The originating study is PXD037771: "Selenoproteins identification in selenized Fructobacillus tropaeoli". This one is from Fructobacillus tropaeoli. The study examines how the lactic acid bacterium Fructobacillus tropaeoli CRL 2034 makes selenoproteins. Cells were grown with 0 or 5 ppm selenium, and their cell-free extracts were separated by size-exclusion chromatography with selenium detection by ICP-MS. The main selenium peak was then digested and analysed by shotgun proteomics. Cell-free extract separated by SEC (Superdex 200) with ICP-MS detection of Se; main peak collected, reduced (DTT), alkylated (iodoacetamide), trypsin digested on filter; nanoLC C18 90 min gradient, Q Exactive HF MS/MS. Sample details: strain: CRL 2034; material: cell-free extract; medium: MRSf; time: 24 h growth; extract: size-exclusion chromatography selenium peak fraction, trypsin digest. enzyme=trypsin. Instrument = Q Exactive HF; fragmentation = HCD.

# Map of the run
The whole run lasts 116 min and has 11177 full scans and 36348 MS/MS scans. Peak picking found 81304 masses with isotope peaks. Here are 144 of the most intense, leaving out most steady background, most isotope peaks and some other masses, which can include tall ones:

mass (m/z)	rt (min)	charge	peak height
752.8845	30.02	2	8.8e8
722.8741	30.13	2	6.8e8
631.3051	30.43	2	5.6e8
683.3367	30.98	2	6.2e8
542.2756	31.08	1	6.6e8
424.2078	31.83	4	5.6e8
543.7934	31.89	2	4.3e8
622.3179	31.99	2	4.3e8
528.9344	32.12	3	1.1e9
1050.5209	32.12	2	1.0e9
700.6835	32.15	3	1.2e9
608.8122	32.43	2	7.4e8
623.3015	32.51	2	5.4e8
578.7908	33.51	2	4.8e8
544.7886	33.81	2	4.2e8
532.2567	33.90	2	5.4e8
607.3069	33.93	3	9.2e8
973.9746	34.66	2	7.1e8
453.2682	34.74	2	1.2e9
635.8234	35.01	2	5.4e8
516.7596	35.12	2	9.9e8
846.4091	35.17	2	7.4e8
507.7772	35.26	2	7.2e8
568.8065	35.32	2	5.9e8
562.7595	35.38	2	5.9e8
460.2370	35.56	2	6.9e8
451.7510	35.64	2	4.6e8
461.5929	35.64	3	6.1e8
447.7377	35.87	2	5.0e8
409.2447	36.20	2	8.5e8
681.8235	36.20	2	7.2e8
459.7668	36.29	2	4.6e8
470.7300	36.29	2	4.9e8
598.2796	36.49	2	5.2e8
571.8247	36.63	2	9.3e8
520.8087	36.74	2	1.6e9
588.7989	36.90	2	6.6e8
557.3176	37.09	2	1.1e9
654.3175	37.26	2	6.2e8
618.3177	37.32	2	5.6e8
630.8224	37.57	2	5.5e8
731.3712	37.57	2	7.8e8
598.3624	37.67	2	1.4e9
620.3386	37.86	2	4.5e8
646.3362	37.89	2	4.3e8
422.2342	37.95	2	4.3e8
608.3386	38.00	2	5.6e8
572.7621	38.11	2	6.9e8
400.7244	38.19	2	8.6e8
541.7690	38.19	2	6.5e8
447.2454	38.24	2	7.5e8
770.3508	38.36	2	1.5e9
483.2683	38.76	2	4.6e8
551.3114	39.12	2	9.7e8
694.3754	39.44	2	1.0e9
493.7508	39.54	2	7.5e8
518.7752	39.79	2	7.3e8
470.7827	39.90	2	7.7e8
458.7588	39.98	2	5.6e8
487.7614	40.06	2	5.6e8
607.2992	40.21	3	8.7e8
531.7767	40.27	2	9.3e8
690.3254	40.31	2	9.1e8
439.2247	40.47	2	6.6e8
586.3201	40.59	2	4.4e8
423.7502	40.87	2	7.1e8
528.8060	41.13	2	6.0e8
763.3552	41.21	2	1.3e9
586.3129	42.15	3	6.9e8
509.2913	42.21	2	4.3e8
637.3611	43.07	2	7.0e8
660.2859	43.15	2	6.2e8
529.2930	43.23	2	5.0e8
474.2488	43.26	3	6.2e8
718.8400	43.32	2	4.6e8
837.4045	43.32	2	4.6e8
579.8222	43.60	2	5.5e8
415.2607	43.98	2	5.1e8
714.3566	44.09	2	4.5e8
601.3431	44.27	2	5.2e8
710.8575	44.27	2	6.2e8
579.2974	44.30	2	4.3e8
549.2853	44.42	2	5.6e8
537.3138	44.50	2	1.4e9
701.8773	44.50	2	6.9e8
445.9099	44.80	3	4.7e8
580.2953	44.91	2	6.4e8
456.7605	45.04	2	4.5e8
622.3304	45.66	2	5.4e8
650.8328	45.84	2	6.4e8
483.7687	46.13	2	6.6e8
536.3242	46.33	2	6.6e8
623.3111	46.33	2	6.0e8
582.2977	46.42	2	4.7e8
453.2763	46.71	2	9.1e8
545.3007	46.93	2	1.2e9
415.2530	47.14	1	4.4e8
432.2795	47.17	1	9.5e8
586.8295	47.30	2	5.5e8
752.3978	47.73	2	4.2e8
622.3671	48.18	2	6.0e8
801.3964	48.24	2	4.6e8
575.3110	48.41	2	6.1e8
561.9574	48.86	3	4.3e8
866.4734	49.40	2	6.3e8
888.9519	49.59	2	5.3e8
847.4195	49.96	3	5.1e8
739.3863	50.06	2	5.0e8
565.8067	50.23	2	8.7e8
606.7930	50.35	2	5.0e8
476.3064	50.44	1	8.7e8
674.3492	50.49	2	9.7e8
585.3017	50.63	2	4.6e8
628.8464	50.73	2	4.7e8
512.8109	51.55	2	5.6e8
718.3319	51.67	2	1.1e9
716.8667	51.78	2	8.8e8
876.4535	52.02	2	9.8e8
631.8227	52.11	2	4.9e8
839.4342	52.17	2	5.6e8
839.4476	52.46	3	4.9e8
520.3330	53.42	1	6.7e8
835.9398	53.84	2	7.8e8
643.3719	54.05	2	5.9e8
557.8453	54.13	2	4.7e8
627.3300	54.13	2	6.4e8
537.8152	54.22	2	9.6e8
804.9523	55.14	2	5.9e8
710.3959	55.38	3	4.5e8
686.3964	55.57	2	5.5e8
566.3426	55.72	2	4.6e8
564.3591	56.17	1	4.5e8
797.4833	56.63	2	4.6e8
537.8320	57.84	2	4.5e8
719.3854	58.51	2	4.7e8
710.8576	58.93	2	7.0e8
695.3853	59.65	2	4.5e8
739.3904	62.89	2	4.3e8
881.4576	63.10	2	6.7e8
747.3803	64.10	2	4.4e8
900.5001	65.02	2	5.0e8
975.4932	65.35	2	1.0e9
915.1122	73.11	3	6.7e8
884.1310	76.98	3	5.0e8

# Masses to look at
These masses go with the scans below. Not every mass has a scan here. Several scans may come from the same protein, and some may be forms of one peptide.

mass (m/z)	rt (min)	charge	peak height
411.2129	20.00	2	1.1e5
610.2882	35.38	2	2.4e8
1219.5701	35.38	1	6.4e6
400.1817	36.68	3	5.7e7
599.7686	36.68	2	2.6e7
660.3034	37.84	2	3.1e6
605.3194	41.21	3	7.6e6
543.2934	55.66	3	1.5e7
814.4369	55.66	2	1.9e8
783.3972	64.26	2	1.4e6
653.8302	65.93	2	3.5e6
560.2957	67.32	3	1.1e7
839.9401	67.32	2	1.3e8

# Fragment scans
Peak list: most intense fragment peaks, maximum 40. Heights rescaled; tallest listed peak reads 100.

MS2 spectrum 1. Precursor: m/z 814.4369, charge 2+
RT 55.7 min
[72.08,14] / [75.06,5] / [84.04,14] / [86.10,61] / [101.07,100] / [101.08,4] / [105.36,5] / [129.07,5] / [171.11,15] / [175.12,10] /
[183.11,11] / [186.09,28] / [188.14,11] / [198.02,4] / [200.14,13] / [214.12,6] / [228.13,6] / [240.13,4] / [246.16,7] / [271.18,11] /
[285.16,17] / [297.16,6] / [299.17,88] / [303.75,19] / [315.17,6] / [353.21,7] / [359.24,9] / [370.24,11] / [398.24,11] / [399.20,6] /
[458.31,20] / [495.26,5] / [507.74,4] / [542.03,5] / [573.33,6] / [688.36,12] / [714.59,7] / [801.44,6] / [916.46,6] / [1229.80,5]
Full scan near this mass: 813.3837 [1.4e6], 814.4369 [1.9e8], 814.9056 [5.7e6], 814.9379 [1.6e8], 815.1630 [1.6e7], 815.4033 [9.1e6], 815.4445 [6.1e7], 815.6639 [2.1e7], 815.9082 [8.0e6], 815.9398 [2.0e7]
Explained peaks: 72.08 (imm. V); 84.04 (imm. Q-NH3); 86.10 (imm. L/I); 101.07 (imm. Q); 171.11 (b(2)); 175.12 (y(1)); 186.09 (GQ internal); 200.14 (QV-CO internal); 214.12 (VN internal); 228.13 (QV internal); 246.16 (y(2)); 271.18 (a(3)); 285.16 (GQV internal); 297.16 (VNT-H2O internal); 299.17 (b(3)); 315.17 (VNT internal); 359.24 (y(3)); 370.24 (a(4)); 398.24 (b(4)); 399.20 (GQVN internal); 458.31 (y(4)); 495.26 (b(5)-NH3); 573.33 (y(5)); 688.36 (y(6)); 801.44 (y(7)); 916.46 (y(8))
Possible identities:
1. IGQVNTVDIDDVLAR	high, 99%
Protein: inorganic diphosphatase (R53137_KAKDMLNK_00141, A0ABN9YN58)

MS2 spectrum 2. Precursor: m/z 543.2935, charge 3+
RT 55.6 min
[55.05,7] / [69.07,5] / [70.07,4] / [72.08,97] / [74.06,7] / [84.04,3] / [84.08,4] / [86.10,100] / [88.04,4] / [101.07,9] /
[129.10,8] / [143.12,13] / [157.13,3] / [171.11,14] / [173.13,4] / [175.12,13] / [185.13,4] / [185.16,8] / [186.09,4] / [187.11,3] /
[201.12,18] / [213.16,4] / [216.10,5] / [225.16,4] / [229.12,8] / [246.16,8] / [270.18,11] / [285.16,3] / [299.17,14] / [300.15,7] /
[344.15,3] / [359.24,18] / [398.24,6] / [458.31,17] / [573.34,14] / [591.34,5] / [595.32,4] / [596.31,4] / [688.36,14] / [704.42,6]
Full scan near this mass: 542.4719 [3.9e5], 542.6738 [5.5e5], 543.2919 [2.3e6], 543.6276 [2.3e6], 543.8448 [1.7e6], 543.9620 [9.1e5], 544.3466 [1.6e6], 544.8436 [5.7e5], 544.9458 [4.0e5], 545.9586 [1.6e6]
The same neutral mass as scan 1, in a different charge state and at about the same time. Recurring here: scan 1's b(3), b(4), y(1), y(2), y(3), y(4), y(5) and y(6).
Explained peaks: 72.08 (imm. V); 74.06 (imm. T); 84.04 (imm. Q-NH3); 86.10 (imm. L/I); 88.04 (imm. D); 101.07 (imm. Q); 143.12 (a(2)); 157.13 (LA-CO internal); 171.11 (b(2)); 173.13 (TV-CO internal); 175.12 (y(1)); 185.13 (LA internal); 185.16 (VL-CO internal); 186.09 (GQ internal); 201.12 (TV internal); 213.16 (VL internal); 216.10 (NT internal); 229.12 (DI internal); 246.16 (y(2)); 285.16 (GQV internal); 299.17 (b(3)); 344.15 (DID internal); 359.24 (y(3)); 398.24 (b(4)); 458.31 (y(4)); 573.34 (y(5)); 595.32 (b(6)-H2O); 596.31 (b(6)-NH3); 688.36 (y(6))
Possible identities:
1. IGQVNTVDIDDVLAR	high, 99%
Protein: inorganic diphosphatase (R53137_KAKDMLNK_00141, A0ABN9YN58)

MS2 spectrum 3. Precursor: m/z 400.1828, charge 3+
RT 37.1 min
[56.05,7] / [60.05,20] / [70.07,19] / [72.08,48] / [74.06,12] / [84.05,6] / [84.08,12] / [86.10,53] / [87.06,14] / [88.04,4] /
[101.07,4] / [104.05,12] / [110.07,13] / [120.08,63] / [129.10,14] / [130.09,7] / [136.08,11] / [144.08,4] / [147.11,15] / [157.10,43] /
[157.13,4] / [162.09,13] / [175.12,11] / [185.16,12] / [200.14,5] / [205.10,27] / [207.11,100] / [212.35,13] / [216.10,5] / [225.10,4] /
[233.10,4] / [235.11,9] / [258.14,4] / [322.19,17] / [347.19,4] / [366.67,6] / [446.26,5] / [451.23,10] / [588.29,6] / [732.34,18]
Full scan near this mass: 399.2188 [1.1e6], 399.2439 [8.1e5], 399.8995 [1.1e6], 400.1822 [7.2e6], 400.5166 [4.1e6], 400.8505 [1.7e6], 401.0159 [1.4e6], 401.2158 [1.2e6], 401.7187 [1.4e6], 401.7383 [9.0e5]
Explained peaks: 60.05 (a(1)); 74.06 (imm. T); 84.05 (imm. E-H2O); 104.05 (imm. M); 110.07 (imm. H); 120.08 (imm. F); 175.12 (y(1)); 205.10 (TM-CO internal); 207.11 (a(2)); 225.10 (SH internal); 233.10 (TM internal); 235.11 (b(2)); 322.19 (y(2)); 366.67 (y(6)++); 451.23 (y(3)); 588.29 (y(4)); 732.34 (y(6))
Possible identities:
1. SFTMGSHEFR	high, 99%
Protein: inorganic diphosphatase (R53137_KAKDMLNK_00141, A0ABN9YN58)

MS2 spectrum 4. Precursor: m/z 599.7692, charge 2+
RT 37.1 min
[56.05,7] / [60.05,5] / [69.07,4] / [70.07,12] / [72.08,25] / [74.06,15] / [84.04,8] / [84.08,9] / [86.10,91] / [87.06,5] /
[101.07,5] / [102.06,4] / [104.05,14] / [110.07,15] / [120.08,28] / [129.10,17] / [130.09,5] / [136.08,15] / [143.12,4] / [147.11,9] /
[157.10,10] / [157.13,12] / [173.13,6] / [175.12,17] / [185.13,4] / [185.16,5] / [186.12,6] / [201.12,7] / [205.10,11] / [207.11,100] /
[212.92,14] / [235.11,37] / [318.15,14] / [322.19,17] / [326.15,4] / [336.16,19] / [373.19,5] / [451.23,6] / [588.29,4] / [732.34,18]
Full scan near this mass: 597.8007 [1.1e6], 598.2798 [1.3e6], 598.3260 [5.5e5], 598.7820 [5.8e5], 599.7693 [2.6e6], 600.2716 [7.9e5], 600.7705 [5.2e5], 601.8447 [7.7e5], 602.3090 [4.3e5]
The same neutral mass as scan 3, at another charge and at about the same time. Shared peaks include that scan's b(2), y(1), y(2), y(3), y(4) and y(6).
Explained peaks: 60.05 (a(1)); 74.06 (imm. T); 84.04 (imm. E-H2O); 102.06 (imm. E); 104.05 (imm. M); 110.07 (imm. H); 120.08 (imm. F); 175.12 (y(1)); 207.11 (a(2)); 235.11 (b(2)); 318.15 (b(3)-H2O); 322.19 (y(2)); 336.16 (b(3)); 451.23 (y(3)); 588.29 (y(4)); 732.34 (y(6))
Possible identities:
1. SFTMGSHEFR	high, 99%
Protein: inorganic diphosphatase (R53137_KAKDMLNK_00141, A0ABN9YN58)

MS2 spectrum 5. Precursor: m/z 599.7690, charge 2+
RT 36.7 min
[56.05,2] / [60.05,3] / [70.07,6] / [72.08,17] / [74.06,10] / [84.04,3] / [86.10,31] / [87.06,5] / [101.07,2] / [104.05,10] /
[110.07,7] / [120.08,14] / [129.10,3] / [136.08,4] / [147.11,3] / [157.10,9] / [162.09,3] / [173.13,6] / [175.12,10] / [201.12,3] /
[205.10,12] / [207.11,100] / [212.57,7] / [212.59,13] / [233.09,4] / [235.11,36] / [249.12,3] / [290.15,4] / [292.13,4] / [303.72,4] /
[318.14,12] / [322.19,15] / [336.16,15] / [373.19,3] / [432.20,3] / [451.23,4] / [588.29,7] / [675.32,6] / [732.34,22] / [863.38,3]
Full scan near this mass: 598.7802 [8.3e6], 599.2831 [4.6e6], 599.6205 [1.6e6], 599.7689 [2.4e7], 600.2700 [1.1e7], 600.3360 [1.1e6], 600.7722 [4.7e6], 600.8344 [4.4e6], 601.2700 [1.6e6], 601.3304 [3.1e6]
Same precursor as scan 4 and at about the same time. Shared peaks include that scan's b(2), b(3), y(1), y(2), y(3), y(4) and y(6).
Explained peaks: 60.05 (a(1)); 74.06 (imm. T); 84.04 (imm. E-H2O); 104.05 (imm. M); 110.07 (imm. H); 120.08 (imm. F); 175.12 (y(1)); 205.10 (TM-CO internal); 207.11 (a(2)); 233.09 (TM internal); 235.11 (b(2)); 249.12 (FT internal); 318.14 (b(3)-H2O); 322.19 (y(2)); 336.16 (b(3)); 432.20 (y(7)++); 451.23 (y(3)); 588.29 (y(4)); 675.32 (y(5)); 732.34 (y(6)); 863.38 (y(7))
Possible identities:
1. SFTMGSHEFR	high, 99%
Protein: inorganic diphosphatase (R53137_KAKDMLNK_00141, A0ABN9YN58)

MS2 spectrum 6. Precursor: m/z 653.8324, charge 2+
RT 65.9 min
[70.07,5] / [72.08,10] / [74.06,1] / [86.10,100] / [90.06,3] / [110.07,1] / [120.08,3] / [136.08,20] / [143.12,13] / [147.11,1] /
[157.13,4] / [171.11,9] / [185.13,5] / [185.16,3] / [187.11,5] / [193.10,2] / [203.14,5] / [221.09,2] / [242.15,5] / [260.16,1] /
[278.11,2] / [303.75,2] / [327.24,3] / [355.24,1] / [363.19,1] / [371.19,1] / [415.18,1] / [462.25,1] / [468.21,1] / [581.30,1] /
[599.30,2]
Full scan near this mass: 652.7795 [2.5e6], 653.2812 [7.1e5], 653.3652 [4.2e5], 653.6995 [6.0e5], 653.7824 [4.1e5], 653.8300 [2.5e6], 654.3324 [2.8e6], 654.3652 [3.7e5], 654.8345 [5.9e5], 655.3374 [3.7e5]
Explained peaks: 86.10 (imm. L/I); 90.06 (y(1)); 136.08 (imm. Y); 143.12 (GI-CO internal); 157.13 (a(2)); 171.11 (GI internal); 185.13 (b(2)); 193.10 (GY-CO internal); 203.14 (y(2)); 221.09 (GY internal); 242.15 (b(3)); 260.16 (y(3)); 278.11 (GYG internal); 327.24 (a(4)); 355.24 (b(4)); 371.19 (AGIE internal); 415.18 (GIED internal); 581.30 (b(6)-H2O); 599.30 (b(6))
Possible identities:
1. IAGIEDLDGYGLA	fairly high, 85%
Protein: inorganic diphosphatase (R53137_KAKDMLNK_00141, A0ABN9YN58)

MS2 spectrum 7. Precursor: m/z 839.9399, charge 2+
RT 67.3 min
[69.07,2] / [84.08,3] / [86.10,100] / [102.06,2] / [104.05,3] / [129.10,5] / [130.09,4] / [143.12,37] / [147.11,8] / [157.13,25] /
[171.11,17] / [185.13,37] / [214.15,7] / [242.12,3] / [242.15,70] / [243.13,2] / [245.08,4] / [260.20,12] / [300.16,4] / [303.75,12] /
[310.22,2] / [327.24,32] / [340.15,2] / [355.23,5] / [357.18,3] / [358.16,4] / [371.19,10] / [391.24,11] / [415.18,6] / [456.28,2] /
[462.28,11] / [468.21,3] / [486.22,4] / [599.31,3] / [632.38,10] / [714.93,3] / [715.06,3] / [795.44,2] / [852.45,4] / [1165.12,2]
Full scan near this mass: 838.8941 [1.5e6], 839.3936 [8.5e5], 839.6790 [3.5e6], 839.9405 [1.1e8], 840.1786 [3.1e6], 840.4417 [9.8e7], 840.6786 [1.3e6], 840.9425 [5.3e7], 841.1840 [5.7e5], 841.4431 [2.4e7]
Against scan 6, this peptide measures about 372.21 Da heavier. Shared peaks include that scan's b(2), b(3), b(4) and b(6). Shifted by that mass: that scan's y(1) to 462.28 (y(4) here), y(3) to 632.38 (y(6) here).
Explained peaks: 84.08 (imm. K-NH3); 86.10 (imm. L/I); 102.06 (imm. E); 104.05 (imm. M); 129.10 (y(1)-H2O); 130.09 (y(1)-NH3); 143.12 (GI-CO internal); 147.11 (y(1)); 157.13 (a(2)); 171.11 (GI internal); 185.13 (b(2)); 214.15 (a(3)); 242.15 (b(3)); 243.13 (IE internal); 245.08 (ED internal); 260.20 (y(2)); 300.16 (GIE internal); 327.24 (a(4)); 340.15 (IED-H2O internal); 355.23 (b(4)); 358.16 (IED internal); 371.19 (AGIE internal); 391.24 (y(3)); 415.18 (GIED internal); 462.28 (y(4)); 599.31 (b(6)); 632.38 (y(6)); 795.44 (y(7)); 852.45 (y(8))
Possible identities:
1. IAGIEDLDGYGLAMLK	high, 99%
Protein: inorganic diphosphatase (R53137_KAKDMLNK_00141, A0ABN9YN58)

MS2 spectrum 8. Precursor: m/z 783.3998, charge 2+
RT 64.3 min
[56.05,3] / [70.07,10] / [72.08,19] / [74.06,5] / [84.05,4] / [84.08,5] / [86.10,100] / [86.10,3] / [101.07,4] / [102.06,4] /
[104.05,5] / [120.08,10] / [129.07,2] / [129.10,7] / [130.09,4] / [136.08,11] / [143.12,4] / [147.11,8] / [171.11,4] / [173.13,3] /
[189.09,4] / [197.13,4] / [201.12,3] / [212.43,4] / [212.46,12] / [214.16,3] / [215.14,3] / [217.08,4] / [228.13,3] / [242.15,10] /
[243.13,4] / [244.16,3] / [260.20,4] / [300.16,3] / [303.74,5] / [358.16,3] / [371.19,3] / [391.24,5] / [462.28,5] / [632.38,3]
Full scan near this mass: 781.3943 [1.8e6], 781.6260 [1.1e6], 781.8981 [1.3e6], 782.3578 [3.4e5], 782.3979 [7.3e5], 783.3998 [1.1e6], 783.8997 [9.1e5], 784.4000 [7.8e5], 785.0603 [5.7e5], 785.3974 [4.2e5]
Compared with scan 7, this peptide measures about 113.08 Da lighter. Shared peaks include scan 7's y(1), y(2), y(3), y(4) and y(6). Moved by the same mass: that scan's b(3) to 129.07 (b(2) here), b(4) to 242.15 (b(3) here).
Explained peaks: 84.05 (imm. E-H2O); 84.08 (imm. K-NH3); 86.10 (imm. L/I); 101.07 (a(2)); 102.06 (imm. E); 104.05 (imm. M); 129.07 (b(2)); 129.10 (y(1)-H2O); 130.09 (y(1)-NH3); 136.08 (imm. Y); 143.12 (GI-CO internal); 147.11 (y(1)); 171.11 (GI internal); 214.16 (a(3)); 215.14 (IE-CO internal); 242.15 (b(3)); 243.13 (IE internal); 260.20 (y(2)); 300.16 (GIE internal); 358.16 (IED internal); 371.19 (b(4)); 391.24 (y(3)); 462.28 (y(4)); 632.38 (y(6))
Possible identities:
1. AGIEDLDGYGLAMLK	high, 99%
Protein: inorganic diphosphatase (R53137_KAKDMLNK_00141, A0ABN9YN58)

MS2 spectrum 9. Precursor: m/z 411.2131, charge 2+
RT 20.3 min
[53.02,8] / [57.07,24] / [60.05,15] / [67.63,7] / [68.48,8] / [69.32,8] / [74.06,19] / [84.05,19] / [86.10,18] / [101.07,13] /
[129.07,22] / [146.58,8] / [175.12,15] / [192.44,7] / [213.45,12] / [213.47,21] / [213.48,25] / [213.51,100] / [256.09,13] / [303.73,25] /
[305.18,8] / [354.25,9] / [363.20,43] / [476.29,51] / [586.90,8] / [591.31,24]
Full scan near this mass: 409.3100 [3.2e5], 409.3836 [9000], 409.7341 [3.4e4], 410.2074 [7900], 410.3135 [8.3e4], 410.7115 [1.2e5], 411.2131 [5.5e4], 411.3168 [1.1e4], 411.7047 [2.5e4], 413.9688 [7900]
Explained peaks: 60.05 (imm. S); 74.06 (imm. T); 86.10 (imm. L/I); 101.07 (a(2)); 129.07 (b(2)); 175.12 (y(1)); 363.20 (y(3)); 476.29 (y(4)); 591.31 (y(5))
Possible identities:
1. AGTDLSTR at M+1	high, 99%
Protein: inorganic diphosphatase (R53137_KAKDMLNK_00141, A0ABN9YN58)

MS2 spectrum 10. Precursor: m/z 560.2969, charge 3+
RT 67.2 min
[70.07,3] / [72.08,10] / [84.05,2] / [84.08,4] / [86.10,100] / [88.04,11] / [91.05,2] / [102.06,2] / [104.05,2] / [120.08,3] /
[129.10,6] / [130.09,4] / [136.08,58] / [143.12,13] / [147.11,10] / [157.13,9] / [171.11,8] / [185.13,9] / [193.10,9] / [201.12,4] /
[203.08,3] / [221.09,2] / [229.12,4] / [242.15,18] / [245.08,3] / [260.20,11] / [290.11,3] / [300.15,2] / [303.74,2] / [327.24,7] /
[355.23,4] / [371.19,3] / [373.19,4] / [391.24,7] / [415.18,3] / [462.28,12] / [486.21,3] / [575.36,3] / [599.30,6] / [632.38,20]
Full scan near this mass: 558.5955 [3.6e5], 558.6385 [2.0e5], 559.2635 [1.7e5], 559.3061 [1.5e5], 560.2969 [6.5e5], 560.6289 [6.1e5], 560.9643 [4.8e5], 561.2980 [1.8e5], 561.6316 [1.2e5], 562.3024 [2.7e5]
The same neutral mass as scan 7, in a different charge state and at about the same time. Shared peaks include that scan's b(3), b(4), b(6), y(1), y(2), y(3), y(4) and y(6).
Explained peaks: 84.05 (imm. E-H2O); 84.08 (imm. K-NH3); 86.10 (imm. L/I); 88.04 (imm. D); 102.06 (imm. E); 104.05 (imm. M); 129.10 (y(1)-H2O); 130.09 (y(1)-NH3); 136.08 (imm. Y); 143.12 (GI-CO internal); 147.11 (y(1)); 157.13 (a(2)); 171.11 (GI internal); 185.13 (b(2)); 193.10 (GY-CO internal); 201.12 (DL-CO internal); 203.08 (AM internal); 221.09 (GY internal); 229.12 (DL internal); 242.15 (b(3)); 245.08 (ED internal); 260.20 (y(2)); 300.15 (GIE internal); 327.24 (a(4)); 355.23 (b(4)); 371.19 (AGIE internal); 373.19 (GLAM internal); 391.24 (y(3)); 415.18 (GIED internal); 462.28 (y(4)); 575.36 (y(5)); 599.30 (b(6)); 632.38 (y(6))
Possible identities:
1. IAGIEDLDGYGLAMLK	high, 99%
Protein: inorganic diphosphatase (R53137_KAKDMLNK_00141, A0ABN9YN58)

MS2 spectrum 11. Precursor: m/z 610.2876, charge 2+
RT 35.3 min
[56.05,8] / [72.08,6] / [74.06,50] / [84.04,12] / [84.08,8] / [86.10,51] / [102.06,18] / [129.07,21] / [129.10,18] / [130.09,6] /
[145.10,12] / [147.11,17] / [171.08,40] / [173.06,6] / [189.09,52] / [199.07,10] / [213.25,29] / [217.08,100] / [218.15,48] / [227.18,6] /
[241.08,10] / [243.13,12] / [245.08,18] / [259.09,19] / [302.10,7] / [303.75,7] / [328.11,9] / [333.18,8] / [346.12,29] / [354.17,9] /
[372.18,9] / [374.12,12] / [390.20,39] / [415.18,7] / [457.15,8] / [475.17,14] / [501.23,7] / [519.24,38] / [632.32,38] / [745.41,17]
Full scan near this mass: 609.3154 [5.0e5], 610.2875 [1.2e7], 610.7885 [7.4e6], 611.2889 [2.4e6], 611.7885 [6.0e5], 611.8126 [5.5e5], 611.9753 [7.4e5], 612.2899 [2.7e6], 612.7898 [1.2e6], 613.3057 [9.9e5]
Explained peaks: 74.06 (a(1)); 84.04 (imm. E-H2O); 84.08 (imm. K-NH3); 86.10 (imm. L/I); 102.06 (imm. E); 129.10 (y(1)-H2O); 130.09 (y(1)-NH3); 147.11 (y(1)); 173.06 (GD internal); 189.09 (a(2)); 199.07 (b(2)-H2O); 217.08 (b(2)); 218.15 (y(2)); 227.18 (LL internal); 241.08 (EE-H2O internal); 243.13 (EL internal); 245.08 (DE internal); 259.09 (EE internal); 302.10 (EGD internal); 328.11 (b(3)-H2O); 333.18 (y(3)); 346.12 (b(3)); 354.17 (EEL-H2O internal); 372.18 (EEL internal); 374.12 (DEE internal); 390.20 (y(4)); 415.18 (LEGD internal); 457.15 (b(4)-H2O); 475.17 (b(4)); 501.23 (y(5)-H2O); 519.24 (y(5)); 632.32 (y(6)); 745.41 (y(7))
Possible identities:
1. TDEELLEGDAK	high, 99%
Protein: inorganic diphosphatase (R53137_KAKDMLNK_00141, A0ABN9YN58)

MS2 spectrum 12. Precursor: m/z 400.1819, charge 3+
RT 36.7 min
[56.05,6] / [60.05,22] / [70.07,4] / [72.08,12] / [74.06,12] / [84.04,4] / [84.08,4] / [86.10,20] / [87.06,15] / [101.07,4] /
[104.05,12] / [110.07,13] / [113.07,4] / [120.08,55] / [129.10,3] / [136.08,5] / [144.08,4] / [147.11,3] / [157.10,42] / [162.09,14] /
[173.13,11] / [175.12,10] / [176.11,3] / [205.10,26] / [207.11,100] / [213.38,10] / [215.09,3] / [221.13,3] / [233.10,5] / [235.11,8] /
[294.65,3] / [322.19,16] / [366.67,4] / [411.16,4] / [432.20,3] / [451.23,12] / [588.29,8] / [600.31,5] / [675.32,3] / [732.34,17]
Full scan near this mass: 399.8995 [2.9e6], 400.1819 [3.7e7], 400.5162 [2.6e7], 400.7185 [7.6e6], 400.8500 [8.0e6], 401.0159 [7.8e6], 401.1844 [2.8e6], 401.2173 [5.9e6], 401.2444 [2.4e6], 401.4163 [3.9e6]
Same neutral mass as scan 4, at another charge and at about the same time. The peaks in common include that scan's b(2), y(1), y(2), y(3), y(4) and y(6).
Explained peaks: 60.05 (a(1)); 74.06 (imm. T); 84.04 (imm. E-H2O); 104.05 (imm. M); 110.07 (imm. H); 120.08 (imm. F); 175.12 (y(1)); 205.10 (TM-CO internal); 207.11 (a(2)); 215.09 (TM-H2O internal); 233.10 (TM internal); 235.11 (b(2)); 294.65 (y(4)++); 322.19 (y(2)); 366.67 (y(6)++); 411.16 (GSHE internal); 432.20 (y(7)++); 451.23 (y(3)); 588.29 (y(4)); 675.32 (y(5)); 732.34 (y(6))
Possible identities:
1. SFTMGSHEFR	high, 99%
Protein: inorganic diphosphatase (R53137_KAKDMLNK_00141, A0ABN9YN58)

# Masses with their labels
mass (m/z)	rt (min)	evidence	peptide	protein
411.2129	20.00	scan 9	AGTDLSTR at M+1	inorganic diphosphatase (A0ABN9YN58)
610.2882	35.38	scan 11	TDEELLEGDAK	inorganic diphosphatase (A0ABN9YN58)
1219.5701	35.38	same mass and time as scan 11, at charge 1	TDEELLEGDAK	inorganic diphosphatase (A0ABN9YN58)
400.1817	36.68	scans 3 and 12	SFTMGSHEFR	inorganic diphosphatase (A0ABN9YN58)
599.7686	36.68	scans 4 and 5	SFTMGSHEFR	inorganic diphosphatase (A0ABN9YN58)
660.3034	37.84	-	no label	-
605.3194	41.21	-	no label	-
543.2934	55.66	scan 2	IGQVNTVDIDDVLAR	inorganic diphosphatase (A0ABN9YN58)
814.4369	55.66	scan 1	IGQVNTVDIDDVLAR	inorganic diphosphatase (A0ABN9YN58)
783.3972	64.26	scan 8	AGIEDLDGYGLAMLK	inorganic diphosphatase (A0ABN9YN58)
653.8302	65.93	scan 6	IAGIEDLDGYGLA	inorganic diphosphatase (A0ABN9YN58)
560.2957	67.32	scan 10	IAGIEDLDGYGLAMLK	inorganic diphosphatase (A0ABN9YN58)
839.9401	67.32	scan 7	IAGIEDLDGYGLAMLK	inorganic diphosphatase (A0ABN9YN58)

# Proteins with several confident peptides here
- Scans 1, 2, 3, 4, 5, 6, 7, 8, 9, 10, 11 and 12: 7 peptides of inorganic diphosphatase (R53137_KAKDMLNK_00141, A0ABN9YN58). These scans cover residues 169-228 of its 301 residues.